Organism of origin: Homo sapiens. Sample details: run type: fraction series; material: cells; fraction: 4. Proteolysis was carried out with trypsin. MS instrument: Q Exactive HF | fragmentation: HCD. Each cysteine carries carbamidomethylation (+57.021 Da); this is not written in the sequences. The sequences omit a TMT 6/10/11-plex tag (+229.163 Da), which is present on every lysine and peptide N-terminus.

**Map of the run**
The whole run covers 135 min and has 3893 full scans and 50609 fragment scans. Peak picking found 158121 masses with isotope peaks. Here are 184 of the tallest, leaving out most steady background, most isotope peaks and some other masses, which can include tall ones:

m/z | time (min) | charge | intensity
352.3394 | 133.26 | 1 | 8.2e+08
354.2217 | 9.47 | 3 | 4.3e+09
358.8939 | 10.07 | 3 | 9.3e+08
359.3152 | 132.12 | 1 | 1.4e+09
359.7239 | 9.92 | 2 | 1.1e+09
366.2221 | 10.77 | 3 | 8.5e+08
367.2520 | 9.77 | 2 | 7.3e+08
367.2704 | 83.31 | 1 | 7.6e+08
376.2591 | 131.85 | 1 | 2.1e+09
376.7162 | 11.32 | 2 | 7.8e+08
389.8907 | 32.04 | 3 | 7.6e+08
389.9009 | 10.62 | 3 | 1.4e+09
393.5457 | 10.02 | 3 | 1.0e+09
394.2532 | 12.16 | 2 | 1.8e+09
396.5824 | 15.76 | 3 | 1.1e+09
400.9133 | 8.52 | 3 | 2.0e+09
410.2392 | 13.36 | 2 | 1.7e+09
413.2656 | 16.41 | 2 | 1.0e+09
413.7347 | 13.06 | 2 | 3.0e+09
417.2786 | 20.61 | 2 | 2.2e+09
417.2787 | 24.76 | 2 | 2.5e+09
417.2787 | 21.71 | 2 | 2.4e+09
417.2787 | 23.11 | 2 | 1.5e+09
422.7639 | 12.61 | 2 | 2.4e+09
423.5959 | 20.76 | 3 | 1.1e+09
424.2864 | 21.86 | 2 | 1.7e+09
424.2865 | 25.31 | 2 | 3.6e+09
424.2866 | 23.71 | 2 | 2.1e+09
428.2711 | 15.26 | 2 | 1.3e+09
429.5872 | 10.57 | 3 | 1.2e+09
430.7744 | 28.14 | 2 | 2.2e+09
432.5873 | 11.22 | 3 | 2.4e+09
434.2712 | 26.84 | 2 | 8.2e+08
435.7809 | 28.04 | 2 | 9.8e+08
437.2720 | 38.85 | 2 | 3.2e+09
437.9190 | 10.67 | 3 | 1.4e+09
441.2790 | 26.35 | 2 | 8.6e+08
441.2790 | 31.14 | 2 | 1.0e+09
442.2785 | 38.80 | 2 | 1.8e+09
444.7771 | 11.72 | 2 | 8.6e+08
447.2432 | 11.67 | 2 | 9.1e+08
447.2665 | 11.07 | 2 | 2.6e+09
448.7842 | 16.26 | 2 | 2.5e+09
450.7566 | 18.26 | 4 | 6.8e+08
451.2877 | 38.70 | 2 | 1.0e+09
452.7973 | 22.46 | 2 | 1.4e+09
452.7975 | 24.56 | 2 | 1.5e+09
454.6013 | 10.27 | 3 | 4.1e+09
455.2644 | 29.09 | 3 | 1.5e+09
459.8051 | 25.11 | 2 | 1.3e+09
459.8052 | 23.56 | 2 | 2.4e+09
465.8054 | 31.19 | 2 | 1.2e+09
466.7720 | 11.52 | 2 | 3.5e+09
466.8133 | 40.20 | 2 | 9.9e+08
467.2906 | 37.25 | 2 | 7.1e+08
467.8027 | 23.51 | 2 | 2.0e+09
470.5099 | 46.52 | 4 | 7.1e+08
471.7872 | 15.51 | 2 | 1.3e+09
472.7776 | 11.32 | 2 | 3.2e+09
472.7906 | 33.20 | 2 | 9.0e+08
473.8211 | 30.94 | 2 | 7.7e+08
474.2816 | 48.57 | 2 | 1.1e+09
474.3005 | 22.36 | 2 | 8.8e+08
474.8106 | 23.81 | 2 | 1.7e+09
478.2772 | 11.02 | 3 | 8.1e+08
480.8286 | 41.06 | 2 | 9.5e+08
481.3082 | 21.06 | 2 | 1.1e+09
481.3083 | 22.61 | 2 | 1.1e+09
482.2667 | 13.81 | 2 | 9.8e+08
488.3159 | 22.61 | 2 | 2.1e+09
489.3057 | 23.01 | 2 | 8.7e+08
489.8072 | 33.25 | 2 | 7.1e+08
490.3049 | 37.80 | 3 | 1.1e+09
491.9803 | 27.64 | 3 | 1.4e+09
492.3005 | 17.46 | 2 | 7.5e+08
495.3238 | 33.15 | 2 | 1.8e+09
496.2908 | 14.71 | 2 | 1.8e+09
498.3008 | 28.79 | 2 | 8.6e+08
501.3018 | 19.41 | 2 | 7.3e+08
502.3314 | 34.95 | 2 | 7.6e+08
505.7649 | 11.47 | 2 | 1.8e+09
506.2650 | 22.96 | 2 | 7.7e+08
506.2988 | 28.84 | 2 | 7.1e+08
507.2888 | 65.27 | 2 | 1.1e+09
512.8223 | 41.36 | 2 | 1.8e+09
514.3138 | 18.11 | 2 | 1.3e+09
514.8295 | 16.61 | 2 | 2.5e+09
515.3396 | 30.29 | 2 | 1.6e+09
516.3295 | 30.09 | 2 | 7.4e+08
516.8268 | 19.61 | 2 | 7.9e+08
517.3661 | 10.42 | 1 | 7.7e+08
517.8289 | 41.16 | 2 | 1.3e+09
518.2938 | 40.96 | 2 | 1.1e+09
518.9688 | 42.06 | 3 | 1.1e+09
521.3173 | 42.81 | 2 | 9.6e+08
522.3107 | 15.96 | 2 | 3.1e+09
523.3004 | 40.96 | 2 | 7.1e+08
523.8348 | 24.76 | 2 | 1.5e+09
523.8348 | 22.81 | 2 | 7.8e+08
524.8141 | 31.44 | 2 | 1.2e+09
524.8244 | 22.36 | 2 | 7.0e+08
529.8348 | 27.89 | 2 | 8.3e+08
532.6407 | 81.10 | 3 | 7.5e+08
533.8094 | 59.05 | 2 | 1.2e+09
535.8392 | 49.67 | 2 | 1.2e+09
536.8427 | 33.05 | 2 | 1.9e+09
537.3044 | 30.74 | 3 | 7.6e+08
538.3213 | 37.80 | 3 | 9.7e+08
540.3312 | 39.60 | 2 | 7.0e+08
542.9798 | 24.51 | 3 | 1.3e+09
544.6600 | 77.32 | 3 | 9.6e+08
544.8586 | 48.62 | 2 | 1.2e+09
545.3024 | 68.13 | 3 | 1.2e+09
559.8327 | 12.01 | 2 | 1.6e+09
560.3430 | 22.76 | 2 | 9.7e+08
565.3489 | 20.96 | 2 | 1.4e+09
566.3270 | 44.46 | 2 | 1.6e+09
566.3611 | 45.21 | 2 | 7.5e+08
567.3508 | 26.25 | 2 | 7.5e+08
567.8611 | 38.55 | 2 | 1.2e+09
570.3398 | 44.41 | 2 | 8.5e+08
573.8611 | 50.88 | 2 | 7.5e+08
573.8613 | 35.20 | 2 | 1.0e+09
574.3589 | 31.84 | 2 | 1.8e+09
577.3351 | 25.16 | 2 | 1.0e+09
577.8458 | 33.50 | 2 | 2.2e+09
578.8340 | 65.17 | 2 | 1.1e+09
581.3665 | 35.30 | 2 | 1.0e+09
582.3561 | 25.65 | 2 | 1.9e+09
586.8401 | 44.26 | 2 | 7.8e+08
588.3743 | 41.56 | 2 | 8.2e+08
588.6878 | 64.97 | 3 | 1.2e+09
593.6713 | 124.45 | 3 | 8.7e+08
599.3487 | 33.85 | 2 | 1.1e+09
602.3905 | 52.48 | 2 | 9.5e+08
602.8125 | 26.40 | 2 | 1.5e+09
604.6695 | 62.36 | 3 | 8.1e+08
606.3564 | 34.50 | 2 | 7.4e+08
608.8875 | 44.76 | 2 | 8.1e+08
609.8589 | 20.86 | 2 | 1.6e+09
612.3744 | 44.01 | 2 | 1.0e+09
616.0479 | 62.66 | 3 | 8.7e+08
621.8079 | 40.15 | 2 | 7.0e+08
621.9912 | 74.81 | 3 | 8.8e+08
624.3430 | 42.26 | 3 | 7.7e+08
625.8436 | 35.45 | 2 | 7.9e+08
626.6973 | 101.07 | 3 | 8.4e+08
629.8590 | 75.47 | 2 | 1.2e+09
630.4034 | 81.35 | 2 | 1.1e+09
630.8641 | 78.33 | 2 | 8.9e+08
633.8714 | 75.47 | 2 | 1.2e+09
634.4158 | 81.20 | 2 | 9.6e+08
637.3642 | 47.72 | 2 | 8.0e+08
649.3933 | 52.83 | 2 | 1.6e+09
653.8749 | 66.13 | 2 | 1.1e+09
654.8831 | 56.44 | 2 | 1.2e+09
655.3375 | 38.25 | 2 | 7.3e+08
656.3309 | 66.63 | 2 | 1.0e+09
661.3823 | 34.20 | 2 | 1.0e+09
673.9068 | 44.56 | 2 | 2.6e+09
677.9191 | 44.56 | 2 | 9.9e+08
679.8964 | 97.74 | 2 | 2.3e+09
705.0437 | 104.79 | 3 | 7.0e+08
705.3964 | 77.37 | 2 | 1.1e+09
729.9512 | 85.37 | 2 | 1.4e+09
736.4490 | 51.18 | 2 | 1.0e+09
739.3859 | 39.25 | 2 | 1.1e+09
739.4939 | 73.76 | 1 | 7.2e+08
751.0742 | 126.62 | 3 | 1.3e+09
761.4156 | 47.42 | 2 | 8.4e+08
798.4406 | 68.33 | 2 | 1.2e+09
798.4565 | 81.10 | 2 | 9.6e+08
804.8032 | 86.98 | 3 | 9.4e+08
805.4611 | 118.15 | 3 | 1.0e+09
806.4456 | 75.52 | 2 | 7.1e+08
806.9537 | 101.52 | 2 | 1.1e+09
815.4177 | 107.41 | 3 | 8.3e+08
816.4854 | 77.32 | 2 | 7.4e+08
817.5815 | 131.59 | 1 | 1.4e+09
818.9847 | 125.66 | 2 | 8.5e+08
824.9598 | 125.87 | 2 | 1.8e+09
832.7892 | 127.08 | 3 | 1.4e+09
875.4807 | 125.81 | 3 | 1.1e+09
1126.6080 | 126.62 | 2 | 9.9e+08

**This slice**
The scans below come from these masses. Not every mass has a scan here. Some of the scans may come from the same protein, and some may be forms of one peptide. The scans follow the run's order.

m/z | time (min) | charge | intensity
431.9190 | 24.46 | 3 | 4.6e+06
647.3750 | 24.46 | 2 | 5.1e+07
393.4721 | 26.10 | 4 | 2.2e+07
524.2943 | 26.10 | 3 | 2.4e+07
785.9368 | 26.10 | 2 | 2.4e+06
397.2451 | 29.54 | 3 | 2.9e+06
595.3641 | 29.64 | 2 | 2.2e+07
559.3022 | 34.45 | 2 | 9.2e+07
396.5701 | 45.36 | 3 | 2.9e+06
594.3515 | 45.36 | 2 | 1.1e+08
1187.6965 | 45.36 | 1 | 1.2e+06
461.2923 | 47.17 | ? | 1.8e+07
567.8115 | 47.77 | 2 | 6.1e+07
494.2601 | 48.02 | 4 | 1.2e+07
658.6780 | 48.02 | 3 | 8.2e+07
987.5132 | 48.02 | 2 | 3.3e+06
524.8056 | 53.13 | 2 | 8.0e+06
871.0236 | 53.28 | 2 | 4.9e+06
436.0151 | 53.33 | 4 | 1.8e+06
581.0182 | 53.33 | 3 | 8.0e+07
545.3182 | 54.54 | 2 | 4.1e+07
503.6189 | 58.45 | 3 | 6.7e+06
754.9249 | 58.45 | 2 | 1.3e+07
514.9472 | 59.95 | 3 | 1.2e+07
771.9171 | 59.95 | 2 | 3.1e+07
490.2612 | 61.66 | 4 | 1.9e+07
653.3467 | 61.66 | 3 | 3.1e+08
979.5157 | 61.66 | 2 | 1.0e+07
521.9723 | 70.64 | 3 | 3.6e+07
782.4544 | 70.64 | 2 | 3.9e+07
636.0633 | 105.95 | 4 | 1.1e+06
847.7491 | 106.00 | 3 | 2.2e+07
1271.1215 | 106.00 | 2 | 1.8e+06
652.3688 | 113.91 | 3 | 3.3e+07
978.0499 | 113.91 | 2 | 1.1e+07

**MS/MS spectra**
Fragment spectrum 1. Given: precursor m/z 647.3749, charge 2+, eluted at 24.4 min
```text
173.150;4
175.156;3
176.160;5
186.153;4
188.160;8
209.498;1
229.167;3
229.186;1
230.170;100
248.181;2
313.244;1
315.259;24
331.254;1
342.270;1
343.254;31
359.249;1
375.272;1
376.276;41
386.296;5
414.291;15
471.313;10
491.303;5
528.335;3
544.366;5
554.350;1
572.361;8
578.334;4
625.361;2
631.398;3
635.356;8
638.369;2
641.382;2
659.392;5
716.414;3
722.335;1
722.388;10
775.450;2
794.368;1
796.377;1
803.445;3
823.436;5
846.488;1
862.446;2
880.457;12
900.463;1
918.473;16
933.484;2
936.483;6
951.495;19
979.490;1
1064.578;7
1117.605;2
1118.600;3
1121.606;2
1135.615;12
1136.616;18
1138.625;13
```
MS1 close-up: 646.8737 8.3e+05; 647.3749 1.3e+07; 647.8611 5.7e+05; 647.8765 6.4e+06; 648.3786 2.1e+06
Rank 1: LAGTSGSDK (prob. 0.99)
Annotated peaks:
376.276 → y1
491.303 → y2
578.334 → y3
635.356 → y4
722.388 → y5
823.436 → y6
880.457 → y7
951.495 → y8
343.254 → b1
414.291 → b2
471.313 → b3
572.361 → b4
659.392 → b5
716.414 → b6
803.445 → b7
918.473 → b8
359.249 → y1-NH3
862.446 → y7-H2O
933.484 → y8-H2O
554.350 → b4-H2O
641.382 → b5-H2O
900.463 → b8-H2O
315.259 → a1
386.296 → a2
544.366 → a4
631.398 → a5
775.450 → a7
638.369 → prec-H2O++
230.170 → tag ion

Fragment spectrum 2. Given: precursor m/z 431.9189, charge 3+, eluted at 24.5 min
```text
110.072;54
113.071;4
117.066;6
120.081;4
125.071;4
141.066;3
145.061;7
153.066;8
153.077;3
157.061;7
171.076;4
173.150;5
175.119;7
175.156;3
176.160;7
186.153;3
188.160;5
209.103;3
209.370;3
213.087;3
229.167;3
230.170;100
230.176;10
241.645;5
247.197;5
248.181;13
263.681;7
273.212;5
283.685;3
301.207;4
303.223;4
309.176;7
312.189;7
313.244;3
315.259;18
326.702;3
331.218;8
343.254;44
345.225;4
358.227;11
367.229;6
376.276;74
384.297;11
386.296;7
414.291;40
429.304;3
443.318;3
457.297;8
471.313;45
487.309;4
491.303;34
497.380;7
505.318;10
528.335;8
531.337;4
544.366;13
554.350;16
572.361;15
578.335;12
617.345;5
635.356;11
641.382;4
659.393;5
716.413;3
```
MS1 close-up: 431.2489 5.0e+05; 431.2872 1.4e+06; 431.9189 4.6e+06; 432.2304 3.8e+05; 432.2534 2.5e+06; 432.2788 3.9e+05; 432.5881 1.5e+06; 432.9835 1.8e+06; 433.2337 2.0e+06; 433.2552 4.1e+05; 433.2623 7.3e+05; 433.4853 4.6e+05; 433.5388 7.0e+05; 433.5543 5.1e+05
Same neutral mass as scan 1, at another charge and at about the same time. The peaks in common include that scan's b3, b4, b5, b6, y1, y2, y3 and y4.
Rank 1: LAGTSGSDK (prob. 0.99)
Annotated peaks:
376.276 → y1
491.303 → y2
578.335 → y3
635.356 → y4
343.254 → b1
414.291 → b2
471.313 → b3
572.361 → b4
659.393 → b5
716.413 → b6
617.345 → y4-H2O
309.176 → y4-H2O++
554.350 → b4-H2O
641.382 → b5-H2O
315.259 → a1
386.296 → a2
443.318 → a3
544.366 → a4
117.066 → internal SG-CO
145.061 → internal SG
230.170 → tag ion

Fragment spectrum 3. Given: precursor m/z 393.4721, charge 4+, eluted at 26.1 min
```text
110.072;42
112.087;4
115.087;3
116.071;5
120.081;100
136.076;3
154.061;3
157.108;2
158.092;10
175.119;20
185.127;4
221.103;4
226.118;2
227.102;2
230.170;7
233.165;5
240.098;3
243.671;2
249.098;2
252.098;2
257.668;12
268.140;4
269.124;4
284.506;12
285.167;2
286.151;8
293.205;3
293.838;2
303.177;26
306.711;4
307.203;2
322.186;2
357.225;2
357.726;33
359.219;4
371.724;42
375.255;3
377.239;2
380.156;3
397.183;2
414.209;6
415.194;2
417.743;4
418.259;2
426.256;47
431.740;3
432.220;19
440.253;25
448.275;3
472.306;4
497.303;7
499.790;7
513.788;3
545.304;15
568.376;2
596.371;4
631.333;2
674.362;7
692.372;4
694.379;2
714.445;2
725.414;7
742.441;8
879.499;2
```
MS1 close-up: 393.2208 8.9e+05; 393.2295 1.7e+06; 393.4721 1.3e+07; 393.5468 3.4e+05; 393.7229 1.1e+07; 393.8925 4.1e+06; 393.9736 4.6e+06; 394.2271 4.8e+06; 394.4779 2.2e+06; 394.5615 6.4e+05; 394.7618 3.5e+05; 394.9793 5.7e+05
Rank 1: QRVEHFLEQR (prob. 0.99)
Annotated peaks:
175.119 → y1
303.177 → y2
432.220 → y3
545.304 → y4
692.372 → y5
257.668 → b2++
307.203 → b3++
742.441 → b4
371.724 → b4++
879.499 → b5
440.253 → b5++
293.838 → b5+++
513.788 → b6++
157.108 → y1-H2O
158.092 → y1-NH3
285.167 → y2-H2O
286.151 → y2-NH3
414.209 → y3-H2O
415.194 → y3-NH3
674.362 → y5-H2O
497.303 → b2-NH3
596.371 → b3-NH3
725.414 → b4-NH3
431.740 → b5-NH3++
714.445 → a4
110.072 → immonium H
112.087 → immonium R-NH3
120.081 → immonium F
230.170 → tag ion

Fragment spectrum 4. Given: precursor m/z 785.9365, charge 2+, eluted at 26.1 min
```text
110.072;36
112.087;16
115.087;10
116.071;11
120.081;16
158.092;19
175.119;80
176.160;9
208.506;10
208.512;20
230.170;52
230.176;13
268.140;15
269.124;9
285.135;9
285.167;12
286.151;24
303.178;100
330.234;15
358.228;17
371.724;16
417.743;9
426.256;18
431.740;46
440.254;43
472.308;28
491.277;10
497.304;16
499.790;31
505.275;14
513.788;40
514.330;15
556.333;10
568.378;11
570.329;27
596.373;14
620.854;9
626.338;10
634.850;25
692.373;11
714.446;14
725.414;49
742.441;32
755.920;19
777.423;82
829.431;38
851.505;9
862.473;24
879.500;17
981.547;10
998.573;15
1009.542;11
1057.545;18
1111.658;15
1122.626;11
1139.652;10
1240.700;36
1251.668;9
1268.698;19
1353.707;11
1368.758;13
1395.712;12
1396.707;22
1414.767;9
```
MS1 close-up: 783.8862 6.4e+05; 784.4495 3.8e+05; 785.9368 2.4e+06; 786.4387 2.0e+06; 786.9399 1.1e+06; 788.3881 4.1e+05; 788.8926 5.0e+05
Same neutral mass as scan 3, at another charge and at about the same time. Shared peaks include that scan's b4, b5, b5++, b6++, y1, y2 and y5.
Rank 1: QRVEHFLEQR (prob. 0.99)
Annotated peaks:
175.119 → y1
303.178 → y2
692.373 → y5
829.431 → y6
1057.545 → y8
358.228 → b1
514.330 → b2
742.441 → b4
879.500 → b5
440.254 → b5++
513.788 → b6++
1139.652 → b7
570.329 → b7++
1268.698 → b8
634.850 → b8++
158.092 → y1-NH3
285.167 → y2-H2O
286.151 → y2-NH3
497.304 → b2-NH3
596.373 → b3-NH3
725.414 → b4-NH3
862.473 → b5-NH3
431.740 → b5-NH3++
1009.542 → b6-NH3
505.275 → b6-NH3++
1122.626 → b7-NH3
1251.668 → b8-NH3
626.338 → b8-NH3++
330.234 → a1
714.446 → a4
851.505 → a5
1111.658 → a7
1240.700 → a8
777.423 → prec-NH3++
285.135 → internal HF
110.072 → immonium H
112.087 → immonium R-NH3
120.081 → immonium F
230.170 → tag ion

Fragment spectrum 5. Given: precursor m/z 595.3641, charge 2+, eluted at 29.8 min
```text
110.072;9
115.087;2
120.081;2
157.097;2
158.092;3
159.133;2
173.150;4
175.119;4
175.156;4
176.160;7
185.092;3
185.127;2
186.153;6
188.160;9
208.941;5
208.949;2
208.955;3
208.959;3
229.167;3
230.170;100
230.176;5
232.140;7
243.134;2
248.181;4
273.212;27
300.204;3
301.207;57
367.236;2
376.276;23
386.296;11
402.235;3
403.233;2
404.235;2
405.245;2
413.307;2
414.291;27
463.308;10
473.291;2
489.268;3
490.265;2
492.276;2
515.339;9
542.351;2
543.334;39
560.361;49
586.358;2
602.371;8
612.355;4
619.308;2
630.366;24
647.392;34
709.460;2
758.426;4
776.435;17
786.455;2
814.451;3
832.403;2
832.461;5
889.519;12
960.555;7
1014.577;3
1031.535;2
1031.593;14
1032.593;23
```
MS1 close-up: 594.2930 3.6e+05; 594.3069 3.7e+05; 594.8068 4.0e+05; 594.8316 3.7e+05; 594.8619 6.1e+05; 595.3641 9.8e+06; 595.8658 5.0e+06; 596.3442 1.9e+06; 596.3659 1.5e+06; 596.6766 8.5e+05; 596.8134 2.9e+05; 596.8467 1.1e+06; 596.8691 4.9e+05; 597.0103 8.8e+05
Rank 1: AIESPSK (prob. 0.99)
Annotated peaks:
376.276 → y1
463.308 → y2
560.361 → y3
647.392 → y4
776.435 → y5
889.519 → y6
301.207 → b1
414.291 → b2
543.334 → b3
630.366 → b4
814.451 → b6
542.351 → y3-H2O
758.426 → y5-H2O
612.355 → b4-H2O
273.212 → a1
386.296 → a2
515.339 → a3
602.371 → a4
786.455 → a6
586.358 → prec-H2O++
157.097 → internal SP-CO
185.092 → internal SP
243.134 → internal IE
230.170 → tag ion

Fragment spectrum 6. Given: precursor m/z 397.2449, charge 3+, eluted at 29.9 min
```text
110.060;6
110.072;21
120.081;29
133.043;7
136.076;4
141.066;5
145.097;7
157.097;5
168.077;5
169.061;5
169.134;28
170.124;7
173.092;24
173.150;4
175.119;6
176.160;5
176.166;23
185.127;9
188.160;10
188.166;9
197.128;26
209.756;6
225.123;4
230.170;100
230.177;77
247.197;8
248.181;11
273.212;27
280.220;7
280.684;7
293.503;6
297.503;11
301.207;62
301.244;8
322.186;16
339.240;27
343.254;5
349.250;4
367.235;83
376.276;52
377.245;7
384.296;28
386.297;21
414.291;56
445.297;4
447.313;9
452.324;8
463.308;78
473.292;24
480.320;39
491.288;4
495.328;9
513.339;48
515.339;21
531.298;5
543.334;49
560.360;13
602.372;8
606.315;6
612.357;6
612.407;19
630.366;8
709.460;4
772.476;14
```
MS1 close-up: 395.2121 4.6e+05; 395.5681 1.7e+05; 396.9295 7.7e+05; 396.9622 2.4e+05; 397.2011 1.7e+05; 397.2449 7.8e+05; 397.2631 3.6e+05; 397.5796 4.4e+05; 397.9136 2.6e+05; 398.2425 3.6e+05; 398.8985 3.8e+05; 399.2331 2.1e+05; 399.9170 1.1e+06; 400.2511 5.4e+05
The same neutral mass as scan 5, in a different charge state and at about the same time. The peaks in common include that scan's b1, b2, b3, b4, y1, y2 and y3.
Rank 1: AIESPSK (prob. 0.99)
Annotated peaks:
376.276 → y1
463.308 → y2
560.360 → y3
280.684 → y3++
301.207 → b1
414.291 → b2
543.334 → b3
630.366 → b4
445.297 → y2-H2O
612.357 → b4-H2O
273.212 → a1
386.297 → a2
515.339 → a3
602.372 → a4
230.170 → tag ion

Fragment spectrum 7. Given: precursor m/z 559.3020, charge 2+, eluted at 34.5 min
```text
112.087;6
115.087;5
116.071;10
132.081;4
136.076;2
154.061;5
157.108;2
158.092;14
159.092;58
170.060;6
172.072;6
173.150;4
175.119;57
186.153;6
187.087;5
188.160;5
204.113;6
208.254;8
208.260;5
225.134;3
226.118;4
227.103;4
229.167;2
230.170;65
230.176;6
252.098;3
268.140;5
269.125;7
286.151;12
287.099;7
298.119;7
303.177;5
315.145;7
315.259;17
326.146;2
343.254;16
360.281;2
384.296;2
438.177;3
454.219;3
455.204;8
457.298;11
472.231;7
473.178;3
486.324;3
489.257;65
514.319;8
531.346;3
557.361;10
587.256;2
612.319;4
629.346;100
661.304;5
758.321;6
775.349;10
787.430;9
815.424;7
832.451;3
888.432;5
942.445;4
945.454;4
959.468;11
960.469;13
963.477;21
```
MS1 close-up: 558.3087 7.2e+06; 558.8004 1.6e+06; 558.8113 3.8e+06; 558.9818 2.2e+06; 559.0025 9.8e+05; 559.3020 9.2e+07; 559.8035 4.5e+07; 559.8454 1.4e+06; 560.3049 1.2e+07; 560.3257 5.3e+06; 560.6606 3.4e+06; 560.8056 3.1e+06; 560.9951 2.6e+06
Rank 1: INGDWQR (prob. 0.99)
Annotated peaks:
175.119 → y1
303.177 → y2
489.257 → y3
661.304 → y5
775.349 → y6
343.254 → b1
457.298 → b2
514.319 → b3
629.346 → b4
815.424 → b5
157.108 → y1-H2O
158.092 → y1-NH3
286.151 → y2-NH3
472.231 → y3-NH3
587.256 → y4-NH3
758.321 → y6-NH3
612.319 → b4-NH3
315.259 → a1
486.324 → a3
787.430 → a5
172.072 → internal NG
287.099 → internal NGD
315.145 → internal WQ
473.178 → internal NGDW
112.087 → immonium R-NH3
159.092 → immonium W
230.170 → tag ion

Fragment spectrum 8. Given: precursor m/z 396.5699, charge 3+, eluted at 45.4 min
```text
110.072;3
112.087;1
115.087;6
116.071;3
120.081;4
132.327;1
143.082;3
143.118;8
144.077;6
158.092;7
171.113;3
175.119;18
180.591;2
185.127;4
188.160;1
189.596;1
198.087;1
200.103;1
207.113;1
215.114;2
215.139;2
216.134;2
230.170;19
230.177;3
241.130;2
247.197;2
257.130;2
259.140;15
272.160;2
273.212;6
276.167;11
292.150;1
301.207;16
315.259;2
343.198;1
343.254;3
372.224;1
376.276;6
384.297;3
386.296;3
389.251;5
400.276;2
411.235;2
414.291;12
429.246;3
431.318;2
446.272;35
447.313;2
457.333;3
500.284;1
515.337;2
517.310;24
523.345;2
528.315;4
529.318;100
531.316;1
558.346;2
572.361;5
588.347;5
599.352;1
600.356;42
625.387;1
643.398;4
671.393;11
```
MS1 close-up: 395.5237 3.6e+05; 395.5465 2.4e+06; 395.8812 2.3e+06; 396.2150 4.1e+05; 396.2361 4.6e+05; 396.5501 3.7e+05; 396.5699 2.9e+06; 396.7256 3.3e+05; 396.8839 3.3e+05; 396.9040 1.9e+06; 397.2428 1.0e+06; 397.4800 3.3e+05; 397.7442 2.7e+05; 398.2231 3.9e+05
Rank 1: ALDAAAGITR (prob. 0.99)
Annotated peaks:
175.119 → y1
276.167 → y2
389.251 → y3
446.272 → y4
517.310 → y5
588.347 → y6
301.207 → b1
414.291 → b2
529.318 → b3
600.356 → b4
671.393 → b5
158.092 → y1-NH3
259.140 → y2-NH3
372.224 → y3-NH3
429.246 → y4-NH3
500.284 → y5-NH3
273.212 → a1
386.296 → a2
572.361 → a4
643.398 → a5
115.087 → internal AA-CO
143.082 → internal AA
143.118 → internal GI-CO
171.113 → internal GI
200.103 → internal AAG
215.139 → internal IT
272.160 → internal GIT
343.198 → internal AGIT
112.087 → immonium R-NH3
230.170 → tag ion

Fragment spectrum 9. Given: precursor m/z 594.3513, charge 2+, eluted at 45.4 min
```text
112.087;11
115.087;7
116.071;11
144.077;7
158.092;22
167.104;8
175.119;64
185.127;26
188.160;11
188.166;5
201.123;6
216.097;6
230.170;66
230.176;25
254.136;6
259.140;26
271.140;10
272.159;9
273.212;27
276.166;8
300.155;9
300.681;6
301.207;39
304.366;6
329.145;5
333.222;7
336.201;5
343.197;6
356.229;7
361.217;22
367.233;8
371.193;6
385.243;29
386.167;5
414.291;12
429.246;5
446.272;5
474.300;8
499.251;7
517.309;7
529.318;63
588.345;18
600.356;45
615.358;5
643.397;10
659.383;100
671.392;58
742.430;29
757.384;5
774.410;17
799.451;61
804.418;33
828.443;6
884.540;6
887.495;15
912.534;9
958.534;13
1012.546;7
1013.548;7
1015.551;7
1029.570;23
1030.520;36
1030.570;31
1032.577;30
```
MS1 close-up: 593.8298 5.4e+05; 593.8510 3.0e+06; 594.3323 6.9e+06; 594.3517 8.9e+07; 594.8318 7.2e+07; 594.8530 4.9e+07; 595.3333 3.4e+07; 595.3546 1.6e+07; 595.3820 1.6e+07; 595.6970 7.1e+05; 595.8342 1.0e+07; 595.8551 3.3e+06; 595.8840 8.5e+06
Same neutral mass as scan 8, in a different charge state and at about the same time. Recurring here: that scan's b3, b4, b5, y1, y2, y4, y5 and y6.
Rank 1: ALDAAAGITR (prob. 0.99)
Annotated peaks:
175.119 → y1
276.166 → y2
446.272 → y4
517.309 → y5
588.345 → y6
659.383 → y7
774.410 → y8
887.495 → y9
301.207 → b1
414.291 → b2
529.318 → b3
600.356 → b4
671.392 → b5
742.430 → b6
799.451 → b7
912.534 → b8
158.092 → y1-NH3
259.140 → y2-NH3
429.246 → y4-NH3
757.384 → y8-NH3
273.212 → a1
643.397 → a5
884.540 → a8
271.140 → internal AAAG
272.159 → internal GIT
300.155 → internal LDA
329.145 → internal DAAA
343.197 → internal AGIT
371.193 → internal LDAA
112.087 → immonium R-NH3
230.170 → tag ion

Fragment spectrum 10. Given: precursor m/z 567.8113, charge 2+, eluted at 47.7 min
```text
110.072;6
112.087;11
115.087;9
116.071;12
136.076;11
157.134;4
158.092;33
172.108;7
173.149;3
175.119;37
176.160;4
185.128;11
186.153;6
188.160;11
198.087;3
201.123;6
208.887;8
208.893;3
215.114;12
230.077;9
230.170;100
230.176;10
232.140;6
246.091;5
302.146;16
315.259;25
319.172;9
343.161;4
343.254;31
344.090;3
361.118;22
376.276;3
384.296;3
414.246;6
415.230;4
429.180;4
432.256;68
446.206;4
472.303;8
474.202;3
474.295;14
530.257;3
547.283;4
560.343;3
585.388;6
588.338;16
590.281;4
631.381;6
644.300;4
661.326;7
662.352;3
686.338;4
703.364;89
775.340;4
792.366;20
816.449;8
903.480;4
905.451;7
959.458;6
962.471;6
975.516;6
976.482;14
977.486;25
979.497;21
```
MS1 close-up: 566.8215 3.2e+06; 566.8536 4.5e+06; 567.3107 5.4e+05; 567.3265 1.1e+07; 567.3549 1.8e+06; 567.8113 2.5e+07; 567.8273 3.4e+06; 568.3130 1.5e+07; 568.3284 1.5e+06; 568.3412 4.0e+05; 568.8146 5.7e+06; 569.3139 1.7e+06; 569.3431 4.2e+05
Rank 1: IMNDLSGR (prob. 0.99)
Annotated peaks:
175.119 → y1
232.140 → y2
319.172 → y3
432.256 → y4
547.283 → y5
661.326 → y6
792.366 → y7
343.254 → b1
474.295 → b2
588.338 → b3
703.364 → b4
816.449 → b5
903.480 → b6
158.092 → y1-NH3
215.114 → y2-NH3
302.146 → y3-NH3
414.246 → y4-H2O
415.230 → y4-NH3
530.257 → y5-NH3
644.300 → y6-NH3
775.340 → y7-NH3
686.338 → b4-NH3
315.259 → a1
560.343 → a3
201.123 → internal LS
230.077 → internal ND
246.091 → internal MN
343.161 → internal NDL
361.118 → internal MND
474.202 → internal MNDL
112.087 → immonium R-NH3
230.170 → tag ion

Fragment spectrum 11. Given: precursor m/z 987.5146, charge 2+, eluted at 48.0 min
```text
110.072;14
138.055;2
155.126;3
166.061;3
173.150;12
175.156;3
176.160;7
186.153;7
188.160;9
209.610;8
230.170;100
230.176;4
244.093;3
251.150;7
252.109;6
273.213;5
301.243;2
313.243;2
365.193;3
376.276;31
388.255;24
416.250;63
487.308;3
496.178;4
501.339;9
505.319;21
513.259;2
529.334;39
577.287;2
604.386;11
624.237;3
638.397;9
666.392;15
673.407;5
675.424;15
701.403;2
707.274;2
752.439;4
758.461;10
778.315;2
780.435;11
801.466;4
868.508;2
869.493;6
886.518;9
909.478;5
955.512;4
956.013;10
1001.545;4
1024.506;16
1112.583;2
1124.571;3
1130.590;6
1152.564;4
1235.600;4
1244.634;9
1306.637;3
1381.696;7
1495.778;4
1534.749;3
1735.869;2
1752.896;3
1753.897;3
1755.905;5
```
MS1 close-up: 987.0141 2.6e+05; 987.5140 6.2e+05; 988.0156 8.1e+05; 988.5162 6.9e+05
Rank 1: WLHNEDQM[Oxidation]AVEK (prob. 0.99)
Annotated peaks:
376.276 → y1
505.319 → y2
604.386 → y3
675.424 → y4
416.250 → b1
529.334 → b2
666.392 → b3
780.435 → b4
909.478 → b5
1024.506 → b6
1152.564 → b7
487.308 → y2-H2O
758.461 → y5-CH4SO
886.518 → y6-CH4SO
1001.545 → y7-CH4SO
1130.590 → y8-CH4SO
1244.634 → y9-CH4SO
1381.696 → y10-CH4SO
1235.600 → b8-CH4SO
1306.637 → b9-CH4SO
1534.749 → b11-CH4SO
388.255 → a1
501.339 → a2
638.397 → a3
752.439 → a4
1124.571 → a7
955.512 → prec-CH4SO++
244.093 → internal NE
251.150 → internal LH
252.109 → internal HN
365.193 → internal LHN
496.178 → internal HNED
110.072 → immonium H
230.170 → tag ion

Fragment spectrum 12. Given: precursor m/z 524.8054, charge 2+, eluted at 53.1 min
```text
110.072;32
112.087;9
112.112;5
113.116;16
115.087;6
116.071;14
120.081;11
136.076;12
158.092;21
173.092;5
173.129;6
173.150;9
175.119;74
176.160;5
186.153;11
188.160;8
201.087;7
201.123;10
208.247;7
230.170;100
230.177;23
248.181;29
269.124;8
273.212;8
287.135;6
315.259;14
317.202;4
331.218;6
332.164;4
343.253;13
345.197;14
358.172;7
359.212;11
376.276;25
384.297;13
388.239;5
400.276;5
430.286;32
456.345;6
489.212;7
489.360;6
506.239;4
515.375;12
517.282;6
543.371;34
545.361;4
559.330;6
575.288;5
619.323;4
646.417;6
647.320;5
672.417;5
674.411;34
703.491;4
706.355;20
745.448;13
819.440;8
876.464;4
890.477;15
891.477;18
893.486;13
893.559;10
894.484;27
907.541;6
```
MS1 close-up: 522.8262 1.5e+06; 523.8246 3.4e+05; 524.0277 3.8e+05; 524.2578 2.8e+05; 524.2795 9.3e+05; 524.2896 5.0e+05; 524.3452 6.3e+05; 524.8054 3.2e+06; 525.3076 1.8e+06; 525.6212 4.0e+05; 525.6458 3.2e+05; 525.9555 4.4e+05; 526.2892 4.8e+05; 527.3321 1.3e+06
Rank 1: ISIMAER (prob. 0.99)
Annotated peaks:
175.119 → y1
506.239 → y4
619.323 → y5
706.355 → y6
343.253 → b1
430.286 → b2
543.371 → b3
674.411 → b4
745.448 → b5
158.092 → y1-NH3
287.135 → y2-NH3
358.172 → y3-NH3
489.212 → y4-NH3
315.259 → a1
515.375 → a3
646.417 → a4
332.164 → internal SIM
112.087 → immonium R-NH3
230.170 → tag ion

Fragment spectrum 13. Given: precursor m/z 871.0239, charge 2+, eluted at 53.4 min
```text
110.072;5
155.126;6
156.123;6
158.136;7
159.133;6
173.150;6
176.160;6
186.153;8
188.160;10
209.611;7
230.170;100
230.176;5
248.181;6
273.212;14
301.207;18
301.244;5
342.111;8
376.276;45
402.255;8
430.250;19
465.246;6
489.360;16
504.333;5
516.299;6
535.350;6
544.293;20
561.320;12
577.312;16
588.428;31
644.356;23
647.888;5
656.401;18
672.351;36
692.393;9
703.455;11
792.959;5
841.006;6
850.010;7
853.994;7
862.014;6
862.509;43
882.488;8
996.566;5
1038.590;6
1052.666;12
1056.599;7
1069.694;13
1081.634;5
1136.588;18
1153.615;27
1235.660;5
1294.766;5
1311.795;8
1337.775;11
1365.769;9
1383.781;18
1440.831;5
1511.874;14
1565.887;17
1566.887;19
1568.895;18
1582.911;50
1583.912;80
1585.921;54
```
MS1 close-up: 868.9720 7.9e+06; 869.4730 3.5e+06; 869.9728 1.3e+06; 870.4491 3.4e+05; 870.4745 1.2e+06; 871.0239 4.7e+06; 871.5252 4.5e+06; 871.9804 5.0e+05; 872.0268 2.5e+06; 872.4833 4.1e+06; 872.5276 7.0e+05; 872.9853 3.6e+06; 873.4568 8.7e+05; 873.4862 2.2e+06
Rank 1: AENQPIRDVLK (prob. 0.99)
Annotated peaks:
376.276 → y1
489.360 → y2
588.428 → y3
703.455 → y4
1069.694 → y7
535.350 → y7++
1311.795 → y9
656.401 → y9++
1440.831 → y10
301.207 → b1
430.250 → b2
544.293 → b3
672.351 → b4
882.488 → b6
1038.590 → b7
1153.615 → b8
577.312 → b8++
1365.769 → b10
1052.666 → y7-NH3
1294.766 → y9-NH3
647.888 → y9-NH3++
1136.588 → b8-NH3
1235.660 → b9-NH3
273.212 → a1
402.255 → a2
516.299 → a3
644.356 → a4
1337.775 → a10
862.014 → prec-H2O++
862.509 → prec-NH3++
230.170 → tag ion

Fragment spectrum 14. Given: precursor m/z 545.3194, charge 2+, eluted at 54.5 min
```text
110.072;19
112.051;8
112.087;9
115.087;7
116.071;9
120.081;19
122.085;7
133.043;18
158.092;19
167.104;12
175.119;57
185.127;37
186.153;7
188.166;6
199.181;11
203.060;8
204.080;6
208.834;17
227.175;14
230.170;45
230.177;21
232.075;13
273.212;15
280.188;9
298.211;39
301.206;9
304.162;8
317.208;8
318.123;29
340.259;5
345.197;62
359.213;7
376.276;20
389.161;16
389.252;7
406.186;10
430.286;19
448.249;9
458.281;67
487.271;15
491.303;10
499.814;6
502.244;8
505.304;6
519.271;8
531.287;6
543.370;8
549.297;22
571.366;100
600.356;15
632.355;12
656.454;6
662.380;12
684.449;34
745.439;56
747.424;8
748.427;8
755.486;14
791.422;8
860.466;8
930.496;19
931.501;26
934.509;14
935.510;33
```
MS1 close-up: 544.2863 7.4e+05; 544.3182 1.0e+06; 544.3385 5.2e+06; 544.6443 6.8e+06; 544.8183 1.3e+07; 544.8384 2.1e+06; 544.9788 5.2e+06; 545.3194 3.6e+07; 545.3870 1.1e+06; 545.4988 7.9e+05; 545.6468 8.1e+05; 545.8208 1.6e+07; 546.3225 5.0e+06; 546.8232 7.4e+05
Rank 1: DILIACR (prob. 0.99)
Annotated peaks:
175.119 → y1
406.186 → y3
519.271 → y4
632.355 → y5
745.439 → y6
345.197 → b1
458.281 → b2
571.366 → b3
684.449 → b4
755.486 → b5
158.092 → y1-NH3
318.123 → y2-NH3
389.161 → y3-NH3
502.244 → y4-NH3
430.286 → a2
543.370 → a3
656.454 → a4
185.127 → internal IA
199.181 → internal IL-CO
204.080 → internal AC-CO
227.175 → internal IL
232.075 → internal AC
298.211 → internal LIA
340.259 → internal ILI
112.087 → immonium R-NH3
133.043 → immonium C(cam)
230.170 → tag ion

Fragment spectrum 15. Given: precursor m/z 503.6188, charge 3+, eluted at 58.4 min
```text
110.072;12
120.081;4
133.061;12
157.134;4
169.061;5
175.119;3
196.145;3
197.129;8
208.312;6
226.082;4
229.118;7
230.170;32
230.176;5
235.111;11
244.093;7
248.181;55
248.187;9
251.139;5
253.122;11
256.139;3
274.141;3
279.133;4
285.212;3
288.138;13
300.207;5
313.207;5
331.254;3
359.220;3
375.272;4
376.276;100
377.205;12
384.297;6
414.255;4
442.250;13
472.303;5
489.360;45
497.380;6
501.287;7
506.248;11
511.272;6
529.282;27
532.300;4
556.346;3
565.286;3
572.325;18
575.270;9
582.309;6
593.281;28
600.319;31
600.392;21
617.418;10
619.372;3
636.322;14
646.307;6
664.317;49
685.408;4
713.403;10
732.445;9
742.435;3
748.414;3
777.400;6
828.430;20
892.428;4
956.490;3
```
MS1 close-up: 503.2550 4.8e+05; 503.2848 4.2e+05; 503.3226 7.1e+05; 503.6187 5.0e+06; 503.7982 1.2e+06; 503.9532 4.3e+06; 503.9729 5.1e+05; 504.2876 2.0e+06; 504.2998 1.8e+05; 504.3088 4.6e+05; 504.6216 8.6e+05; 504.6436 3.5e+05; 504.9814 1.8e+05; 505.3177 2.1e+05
Rank 1: M[Oxidation]ESALDQLK (prob. 0.99)
Annotated peaks:
376.276 → y1
489.360 → y2
617.418 → y3
732.445 → y4
377.205 → b1
506.248 → b2
593.281 → b3
664.317 → b4
777.400 → b5
892.428 → b6
600.392 → y3-NH3
442.250 → b2-CH4SO
529.282 → b3-CH4SO
575.270 → b3-H2O
600.319 → b4-CH4SO
646.307 → b4-H2O
713.403 → b5-CH4SO
828.430 → b6-CH4SO
956.490 → b7-CH4SO
565.286 → a3
636.322 → a4
229.118 → internal LD
244.093 → internal DQ
230.170 → tag ion

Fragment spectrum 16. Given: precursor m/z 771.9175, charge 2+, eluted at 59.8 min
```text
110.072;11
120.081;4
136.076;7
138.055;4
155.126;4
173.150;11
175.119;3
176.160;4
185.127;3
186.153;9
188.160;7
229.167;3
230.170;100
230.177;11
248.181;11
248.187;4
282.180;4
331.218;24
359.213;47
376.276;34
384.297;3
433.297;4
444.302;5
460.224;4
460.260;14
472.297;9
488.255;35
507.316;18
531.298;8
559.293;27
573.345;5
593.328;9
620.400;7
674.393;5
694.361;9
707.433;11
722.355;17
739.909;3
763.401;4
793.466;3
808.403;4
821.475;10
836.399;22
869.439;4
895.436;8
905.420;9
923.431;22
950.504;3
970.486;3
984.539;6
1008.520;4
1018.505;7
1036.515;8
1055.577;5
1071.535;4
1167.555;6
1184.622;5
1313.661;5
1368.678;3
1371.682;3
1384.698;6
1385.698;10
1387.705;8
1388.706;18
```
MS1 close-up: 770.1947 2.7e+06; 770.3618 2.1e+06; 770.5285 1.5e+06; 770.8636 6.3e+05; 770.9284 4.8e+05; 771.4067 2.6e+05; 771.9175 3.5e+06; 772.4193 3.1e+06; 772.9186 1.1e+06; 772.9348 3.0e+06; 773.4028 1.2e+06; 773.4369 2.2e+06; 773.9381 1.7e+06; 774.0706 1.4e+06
Rank 1: EEAYNSLMK (prob. 0.99)
Annotated peaks:
376.276 → y1
507.316 → y2
620.400 → y3
707.433 → y4
821.475 → y5
984.539 → y6
1055.577 → y7
1184.622 → y8
359.213 → b1
488.255 → b2
559.293 → b3
722.355 → b4
836.399 → b5
923.431 → b6
1036.515 → b7
1167.555 → b8
905.420 → b6-H2O
1018.505 → b7-H2O
331.218 → a1
460.260 → a2
531.298 → a3
694.361 → a4
808.403 → a5
895.436 → a6
1008.520 → a7
763.401 → prec-NH3++
136.076 → immonium Y
230.170 → tag ion

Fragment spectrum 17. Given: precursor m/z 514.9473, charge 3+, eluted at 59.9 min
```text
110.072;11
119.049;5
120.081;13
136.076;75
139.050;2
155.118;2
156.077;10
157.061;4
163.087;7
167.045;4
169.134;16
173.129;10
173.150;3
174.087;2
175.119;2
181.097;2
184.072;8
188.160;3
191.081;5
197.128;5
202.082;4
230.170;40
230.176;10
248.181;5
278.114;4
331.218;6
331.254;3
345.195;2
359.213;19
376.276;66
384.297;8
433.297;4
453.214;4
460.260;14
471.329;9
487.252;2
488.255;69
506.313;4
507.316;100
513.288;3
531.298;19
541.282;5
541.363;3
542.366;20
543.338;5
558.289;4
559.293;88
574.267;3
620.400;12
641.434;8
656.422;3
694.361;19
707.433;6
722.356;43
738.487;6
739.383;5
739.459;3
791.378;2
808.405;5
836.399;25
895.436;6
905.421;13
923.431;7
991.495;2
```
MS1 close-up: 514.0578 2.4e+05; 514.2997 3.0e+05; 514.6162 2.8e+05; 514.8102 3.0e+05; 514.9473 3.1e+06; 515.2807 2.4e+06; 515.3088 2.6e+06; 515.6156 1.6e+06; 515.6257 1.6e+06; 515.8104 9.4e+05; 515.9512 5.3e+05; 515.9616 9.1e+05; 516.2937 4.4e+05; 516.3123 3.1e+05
Same neutral mass as scan 16, in a different charge state and at about the same time. Recurring here: scan 16's b3, b4, b5, b6, y1, y2, y3 and y4.
Rank 1: EEAYNSLMK (prob. 0.99)
Annotated peaks:
376.276 → y1
507.316 → y2
620.400 → y3
707.433 → y4
359.213 → b1
488.255 → b2
559.293 → b3
722.356 → b4
836.399 → b5
923.431 → b6
541.282 → b3-H2O
905.421 → b6-H2O
331.218 → a1
460.260 → a2
531.298 → a3
694.361 → a4
808.405 → a5
895.436 → a6
174.087 → internal NS-CO
184.072 → internal NS-H2O
202.082 → internal NS
278.114 → internal YN
136.076 → immonium Y
230.170 → tag ion

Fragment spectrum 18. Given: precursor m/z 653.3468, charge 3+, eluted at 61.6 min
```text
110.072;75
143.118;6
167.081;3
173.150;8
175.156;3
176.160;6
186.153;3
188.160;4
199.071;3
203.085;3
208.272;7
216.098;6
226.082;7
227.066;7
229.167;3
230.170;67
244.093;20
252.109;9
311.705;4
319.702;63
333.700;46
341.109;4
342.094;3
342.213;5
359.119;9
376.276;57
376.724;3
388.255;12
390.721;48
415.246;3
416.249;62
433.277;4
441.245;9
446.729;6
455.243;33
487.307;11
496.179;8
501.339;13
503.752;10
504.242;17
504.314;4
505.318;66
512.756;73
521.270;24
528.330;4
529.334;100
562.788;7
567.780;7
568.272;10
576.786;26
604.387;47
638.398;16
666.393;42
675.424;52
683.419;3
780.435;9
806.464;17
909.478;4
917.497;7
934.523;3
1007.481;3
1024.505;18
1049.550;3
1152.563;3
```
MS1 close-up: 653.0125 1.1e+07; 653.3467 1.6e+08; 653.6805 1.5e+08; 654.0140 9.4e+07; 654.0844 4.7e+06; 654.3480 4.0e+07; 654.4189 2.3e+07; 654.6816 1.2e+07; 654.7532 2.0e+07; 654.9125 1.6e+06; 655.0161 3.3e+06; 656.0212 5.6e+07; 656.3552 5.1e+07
Against scan 11, the neutral mass is about 16.00 Da lighter. Recurring here: scan 11's b4, b5, b6, b7, y1, y2, y3 and y4.
Rank 1: WLHNEDQMAVEK (prob. 0.99)
Annotated peaks:
376.276 → y1
505.318 → y2
604.387 → y3
675.424 → y4
806.464 → y5
934.523 → y6
1049.550 → y7
416.249 → b1
529.334 → b2
666.393 → b3
333.700 → b3++
780.435 → b4
390.721 → b4++
909.478 → b5
455.243 → b5++
1024.505 → b6
512.756 → b6++
1152.563 → b7
576.786 → b7++
487.307 → y2-H2O
917.497 → y6-NH3
446.729 → b5-NH3++
1007.481 → b6-NH3
503.752 → b6-H2O++
504.242 → b6-NH3++
567.780 → b7-H2O++
568.272 → b7-NH3++
388.255 → a1
501.339 → a2
638.398 → a3
203.085 → internal MA
216.098 → internal NE-CO
226.082 → internal NE-H2O
244.093 → internal NE
252.109 → internal HN
341.109 → internal NED-H2O
359.119 → internal NED
496.179 → internal HNED
110.072 → immonium H
230.170 → tag ion

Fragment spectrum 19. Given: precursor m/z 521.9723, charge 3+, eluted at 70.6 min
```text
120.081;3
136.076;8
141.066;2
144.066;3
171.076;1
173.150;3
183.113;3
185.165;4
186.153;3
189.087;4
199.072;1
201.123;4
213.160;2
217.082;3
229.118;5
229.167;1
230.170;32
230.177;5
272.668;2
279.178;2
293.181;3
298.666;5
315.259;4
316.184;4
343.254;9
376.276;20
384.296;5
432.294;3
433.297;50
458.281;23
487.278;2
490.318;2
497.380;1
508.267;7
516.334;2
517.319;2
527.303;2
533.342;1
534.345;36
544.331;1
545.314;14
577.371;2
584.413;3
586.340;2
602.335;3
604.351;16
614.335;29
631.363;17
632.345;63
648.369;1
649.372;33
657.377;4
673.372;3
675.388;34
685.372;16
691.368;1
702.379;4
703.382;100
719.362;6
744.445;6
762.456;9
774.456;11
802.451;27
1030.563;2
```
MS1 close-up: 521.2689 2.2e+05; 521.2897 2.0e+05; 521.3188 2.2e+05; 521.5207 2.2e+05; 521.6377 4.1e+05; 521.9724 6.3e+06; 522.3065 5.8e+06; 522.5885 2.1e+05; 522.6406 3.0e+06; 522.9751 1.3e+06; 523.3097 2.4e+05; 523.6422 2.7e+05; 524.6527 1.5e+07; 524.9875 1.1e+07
Rank 1: LDSSAVLDTGK (prob. 0.99)
Annotated peaks:
376.276 → y1
433.297 → y2
534.345 → y3
649.372 → y4
762.456 → y5
343.254 → b1
458.281 → b2
545.314 → b3
632.345 → b4
703.382 → b5
802.451 → b6
1030.563 → b8
516.334 → y3-H2O
631.363 → y4-H2O
316.184 → y4-H2O++
744.445 → y5-H2O
527.303 → b3-H2O
614.335 → b4-H2O
685.372 → b5-H2O
315.259 → a1
517.319 → a3
604.351 → a4
675.388 → a5
774.456 → a6
185.165 → internal VL-CO
189.087 → internal DT-CO
199.072 → internal DT-H2O
201.123 → internal LD-CO
213.160 → internal VL
217.082 → internal DT
229.118 → internal LD
230.170 → tag ion

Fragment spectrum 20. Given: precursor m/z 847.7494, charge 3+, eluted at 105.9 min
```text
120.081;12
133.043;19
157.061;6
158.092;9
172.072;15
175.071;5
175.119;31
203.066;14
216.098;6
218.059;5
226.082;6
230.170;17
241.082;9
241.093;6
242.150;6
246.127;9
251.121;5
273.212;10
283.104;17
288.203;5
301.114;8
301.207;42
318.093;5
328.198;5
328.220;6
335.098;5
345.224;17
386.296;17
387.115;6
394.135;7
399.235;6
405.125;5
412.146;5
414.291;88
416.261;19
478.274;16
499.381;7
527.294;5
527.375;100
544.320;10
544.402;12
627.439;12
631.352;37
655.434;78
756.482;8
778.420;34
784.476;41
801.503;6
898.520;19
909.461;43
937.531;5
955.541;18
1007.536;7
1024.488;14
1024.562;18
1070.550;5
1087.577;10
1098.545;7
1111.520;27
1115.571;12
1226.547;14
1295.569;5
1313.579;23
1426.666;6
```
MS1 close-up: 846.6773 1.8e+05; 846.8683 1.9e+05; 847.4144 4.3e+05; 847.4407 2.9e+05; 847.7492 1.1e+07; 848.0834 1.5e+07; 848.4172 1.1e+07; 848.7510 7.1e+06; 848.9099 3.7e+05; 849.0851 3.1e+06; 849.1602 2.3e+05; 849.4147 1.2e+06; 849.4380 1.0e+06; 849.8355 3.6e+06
Rank 1: AILQENGCLSDSDMFSQAGLR (prob. 0.99)
Annotated peaks:
175.119 → y1
288.203 → y2
345.224 → y3
416.261 → y4
544.320 → y5
631.352 → y6
778.420 → y7
909.461 → y8
1024.488 → y9
1111.520 → y10
1226.547 → y11
1313.579 → y12
1426.666 → y13
301.207 → b1
414.291 → b2
527.375 → b3
655.434 → b4
784.476 → b5
898.520 → b6
955.541 → b7
1115.571 → b8
158.092 → y1-NH3
328.198 → y3-NH3
399.235 → y4-NH3
527.294 → y5-NH3
1295.569 → y12-H2O
937.531 → b7-H2O
1098.545 → b8-NH3
273.212 → a1
386.296 → a2
499.381 → a3
627.439 → a4
756.482 → a5
1087.577 → a8
172.072 → internal NG
175.071 → internal SD-CO
203.066 → internal SD
216.098 → internal SQ
218.059 → internal GC
242.150 → internal LQ
283.104 → internal ENG-H2O
301.114 → internal ENG
318.093 → internal DSD
405.125 → internal SDSD
120.081 → immonium F
133.043 → immonium C(cam)
230.170 → tag ion

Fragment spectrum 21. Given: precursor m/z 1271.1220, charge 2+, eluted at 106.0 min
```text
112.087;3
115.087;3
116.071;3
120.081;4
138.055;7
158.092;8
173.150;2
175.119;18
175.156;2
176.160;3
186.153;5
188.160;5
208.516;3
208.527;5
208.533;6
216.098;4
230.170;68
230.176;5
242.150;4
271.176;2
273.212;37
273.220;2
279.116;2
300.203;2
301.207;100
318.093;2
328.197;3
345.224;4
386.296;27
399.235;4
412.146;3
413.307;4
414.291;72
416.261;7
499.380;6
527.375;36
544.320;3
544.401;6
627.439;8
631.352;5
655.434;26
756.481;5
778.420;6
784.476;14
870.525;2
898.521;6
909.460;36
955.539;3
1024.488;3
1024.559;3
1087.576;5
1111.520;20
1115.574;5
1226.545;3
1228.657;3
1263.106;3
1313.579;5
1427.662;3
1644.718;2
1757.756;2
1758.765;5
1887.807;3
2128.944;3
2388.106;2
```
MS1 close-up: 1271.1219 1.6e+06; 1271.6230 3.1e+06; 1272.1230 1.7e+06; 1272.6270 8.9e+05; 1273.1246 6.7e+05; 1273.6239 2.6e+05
The same neutral mass as scan 20, in a different charge state and at about the same time. Recurring here: that scan's y5, y6, y7, y8, y9, y10, y11 and y12.
Rank 1: AILQENGCLSDSDMFSQAGLR (prob. 0.99)
Annotated peaks:
175.119 → y1
345.224 → y3
416.261 → y4
544.320 → y5
631.352 → y6
778.420 → y7
909.460 → y8
1024.488 → y9
1111.520 → y10
1226.545 → y11
1313.579 → y12
1757.756 → y16
301.207 → b1
414.291 → b2
527.375 → b3
655.434 → b4
784.476 → b5
898.521 → b6
955.539 → b7
1115.574 → b8
1228.657 → b9
158.092 → y1-NH3
271.176 → y2-NH3
328.197 → y3-NH3
399.235 → y4-NH3
273.212 → a1
386.296 → a2
499.380 → a3
627.439 → a4
756.481 → a5
870.525 → a6
1087.576 → a8
216.098 → internal SQ
242.150 → internal LQ
279.116 → internal MF
318.093 → internal DSD
112.087 → immonium R-NH3
120.081 → immonium F
230.170 → tag ion
1758.765 → y16 isotope

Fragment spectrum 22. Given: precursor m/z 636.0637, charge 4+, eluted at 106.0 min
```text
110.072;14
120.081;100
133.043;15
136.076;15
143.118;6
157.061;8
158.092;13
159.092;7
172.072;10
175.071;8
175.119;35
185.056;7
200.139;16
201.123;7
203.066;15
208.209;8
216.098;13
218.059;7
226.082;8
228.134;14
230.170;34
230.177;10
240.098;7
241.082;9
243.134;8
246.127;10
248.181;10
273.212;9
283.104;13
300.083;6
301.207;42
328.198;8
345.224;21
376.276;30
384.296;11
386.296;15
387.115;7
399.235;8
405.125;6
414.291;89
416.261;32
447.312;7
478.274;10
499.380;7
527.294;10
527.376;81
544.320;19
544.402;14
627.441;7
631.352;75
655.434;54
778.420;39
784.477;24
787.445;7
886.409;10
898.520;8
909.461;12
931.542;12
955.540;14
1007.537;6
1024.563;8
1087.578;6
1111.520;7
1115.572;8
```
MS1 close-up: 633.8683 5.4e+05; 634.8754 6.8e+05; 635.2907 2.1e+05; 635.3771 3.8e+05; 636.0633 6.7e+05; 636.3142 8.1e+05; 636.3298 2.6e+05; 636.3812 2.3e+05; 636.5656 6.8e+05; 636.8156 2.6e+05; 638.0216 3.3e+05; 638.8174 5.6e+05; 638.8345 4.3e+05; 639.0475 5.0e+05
The same neutral mass as scan 20, at another charge and at about the same time. The peaks in common include scan 20's y1, y3, y4, y5, y6, y7, y8 and y10.
Rank 1: AILQENGCLSDSDMFSQAGLR (prob. 0.99)
Annotated peaks:
175.119 → y1
345.224 → y3
416.261 → y4
544.320 → y5
631.352 → y6
778.420 → y7
909.461 → y8
1111.520 → y10
301.207 → b1
414.291 → b2
527.376 → b3
655.434 → b4
784.477 → b5
898.520 → b6
955.540 → b7
1115.572 → b8
158.092 → y1-NH3
328.198 → y3-NH3
399.235 → y4-NH3
527.294 → y5-NH3
273.212 → a1
386.296 → a2
499.380 → a3
627.441 → a4
1087.578 → a8
172.072 → internal NG
175.071 → internal SD-CO
185.056 → internal SD-H2O
201.123 → internal LS
203.066 → internal SD
216.098 → internal SQ
218.059 → internal GC
405.125 → internal SDSD
120.081 → immonium F
133.043 → immonium C(cam)
230.170 → tag ion

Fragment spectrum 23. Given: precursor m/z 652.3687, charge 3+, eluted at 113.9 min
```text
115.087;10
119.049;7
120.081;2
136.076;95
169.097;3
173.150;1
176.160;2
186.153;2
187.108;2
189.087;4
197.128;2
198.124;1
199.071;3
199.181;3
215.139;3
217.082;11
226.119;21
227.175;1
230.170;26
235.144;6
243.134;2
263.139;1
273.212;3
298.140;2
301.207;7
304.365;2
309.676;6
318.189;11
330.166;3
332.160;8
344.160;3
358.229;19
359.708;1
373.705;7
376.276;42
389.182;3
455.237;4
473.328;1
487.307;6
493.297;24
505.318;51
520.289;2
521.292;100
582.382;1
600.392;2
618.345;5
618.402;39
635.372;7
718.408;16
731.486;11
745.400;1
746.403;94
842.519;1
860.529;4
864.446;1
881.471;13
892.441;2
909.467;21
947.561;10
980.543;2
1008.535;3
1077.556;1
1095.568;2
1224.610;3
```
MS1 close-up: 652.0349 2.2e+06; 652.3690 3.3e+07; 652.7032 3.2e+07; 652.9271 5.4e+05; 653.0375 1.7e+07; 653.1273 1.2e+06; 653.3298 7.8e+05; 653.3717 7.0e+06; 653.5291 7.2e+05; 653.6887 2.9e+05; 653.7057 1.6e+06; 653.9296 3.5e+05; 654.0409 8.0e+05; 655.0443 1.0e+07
Rank 1: AGYPQYVSEILEK (prob. 0.99)
Annotated peaks:
376.276 → y1
505.318 → y2
618.402 → y3
731.486 → y4
860.529 → y5
947.561 → y6
301.207 → b1
358.229 → b2
521.292 → b3
618.345 → b4
746.403 → b5
909.467 → b6
1008.535 → b7
1095.568 → b8
1224.610 → b9
487.307 → y2-H2O
600.392 → y3-H2O
842.519 → y5-H2O
892.441 → b6-NH3
1077.556 → b8-H2O
273.212 → a1
493.297 → a3
718.408 → a5
881.471 → a6
980.543 → a7
169.097 → internal VS-H2O
187.108 → internal VS
189.087 → internal SE-CO
198.124 → internal PQ-CO
199.071 → internal SE-H2O
199.181 → internal IL-CO
215.139 → internal EI-CO
217.082 → internal SE
226.119 → internal PQ
227.175 → internal IL
235.144 → internal YV-CO
243.134 → internal EI
263.139 → internal YV
330.166 → internal SEI
389.182 → internal YPQ
136.076 → immonium Y
230.170 → tag ion

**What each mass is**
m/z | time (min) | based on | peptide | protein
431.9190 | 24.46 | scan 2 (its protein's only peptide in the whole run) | LAGTSGSDK | THYN1 (rests on one peptide)
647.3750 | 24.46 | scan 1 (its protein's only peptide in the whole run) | LAGTSGSDK | THYN1 (rests on one peptide)
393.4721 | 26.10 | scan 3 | QRVEHFLEQR | REEP6
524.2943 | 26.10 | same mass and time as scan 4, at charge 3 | QRVEHFLEQR | REEP6
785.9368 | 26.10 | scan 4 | QRVEHFLEQR | REEP6
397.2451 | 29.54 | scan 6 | AIESPSK | REEP6
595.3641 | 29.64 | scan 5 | AIESPSK | REEP6
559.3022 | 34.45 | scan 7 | INGDWQR | LRPPRC
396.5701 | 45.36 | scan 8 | ALDAAAGITR | REEP6
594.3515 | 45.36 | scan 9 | ALDAAAGITR | REEP6
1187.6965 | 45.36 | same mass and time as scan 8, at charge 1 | ALDAAAGITR | REEP6
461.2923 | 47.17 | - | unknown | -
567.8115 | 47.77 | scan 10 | IMNDLSGR | REEP6
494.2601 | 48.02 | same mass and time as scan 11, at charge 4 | WLHNEDQM[Oxidation]AVEK | TALDO1
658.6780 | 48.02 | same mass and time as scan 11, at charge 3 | WLHNEDQM[Oxidation]AVEK | TALDO1
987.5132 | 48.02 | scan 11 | WLHNEDQM[Oxidation]AVEK | TALDO1
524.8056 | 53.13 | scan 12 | ISIMAER | LRPPRC
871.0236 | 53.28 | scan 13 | AENQPIRDVLK | LRPPRC
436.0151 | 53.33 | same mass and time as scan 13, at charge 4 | AENQPIRDVLK | LRPPRC
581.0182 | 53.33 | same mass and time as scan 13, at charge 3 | AENQPIRDVLK | LRPPRC
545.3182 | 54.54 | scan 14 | DILIACR | LRPPRC
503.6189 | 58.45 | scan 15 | M[Oxidation]ESALDQLK | TALDO1
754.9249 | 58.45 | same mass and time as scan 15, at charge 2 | M[Oxidation]ESALDQLK | TALDO1
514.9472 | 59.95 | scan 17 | EEAYNSLMK | LRPPRC
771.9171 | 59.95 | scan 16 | EEAYNSLMK | LRPPRC
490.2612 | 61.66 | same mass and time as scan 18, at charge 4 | WLHNEDQMAVEK | TALDO1
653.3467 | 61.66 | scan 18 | WLHNEDQMAVEK | TALDO1
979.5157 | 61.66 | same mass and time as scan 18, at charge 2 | WLHNEDQMAVEK | TALDO1
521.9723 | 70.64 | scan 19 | LDSSAVLDTGK | LRPPRC
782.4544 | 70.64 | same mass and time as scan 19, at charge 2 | LDSSAVLDTGK | LRPPRC
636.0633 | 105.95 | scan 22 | AILQENGCLSDSDMFSQAGLR | LRPPRC
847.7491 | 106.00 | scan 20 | AILQENGCLSDSDMFSQAGLR | LRPPRC
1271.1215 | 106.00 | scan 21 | AILQENGCLSDSDMFSQAGLR | LRPPRC
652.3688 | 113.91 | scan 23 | AGYPQYVSEILEK | LRPPRC
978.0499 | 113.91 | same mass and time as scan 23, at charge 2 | AGYPQYVSEILEK | LRPPRC

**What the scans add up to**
- Scans 3, 4, 5, 6, 8, 9 and 10: 4 peptides of Receptor expression-enhancing protein 6 (REEP6, Q96HR9). These scans cover residues 6-15, 73-79 and 154-171 of its 211 residues.
- Scans 7, 12, 13, 14, 16, 17, 19, 20, 21, 22 and 23: 8 peptides of Leucine-rich PPR motif-containing protein, mitochondrial (LRPPRC, P42704). These scans cover residues 315-327, 493-513, 673-683, 740-750, 967-973, 1038-1044, 1237-1243 and 1318-1326 of its 1394 residues.
- Scans 11, 15 and 18: 2 peptides of Transaldolase (TALDO1, P37837). These scans cover residues 11-19 and 296-307 of its 337 residues.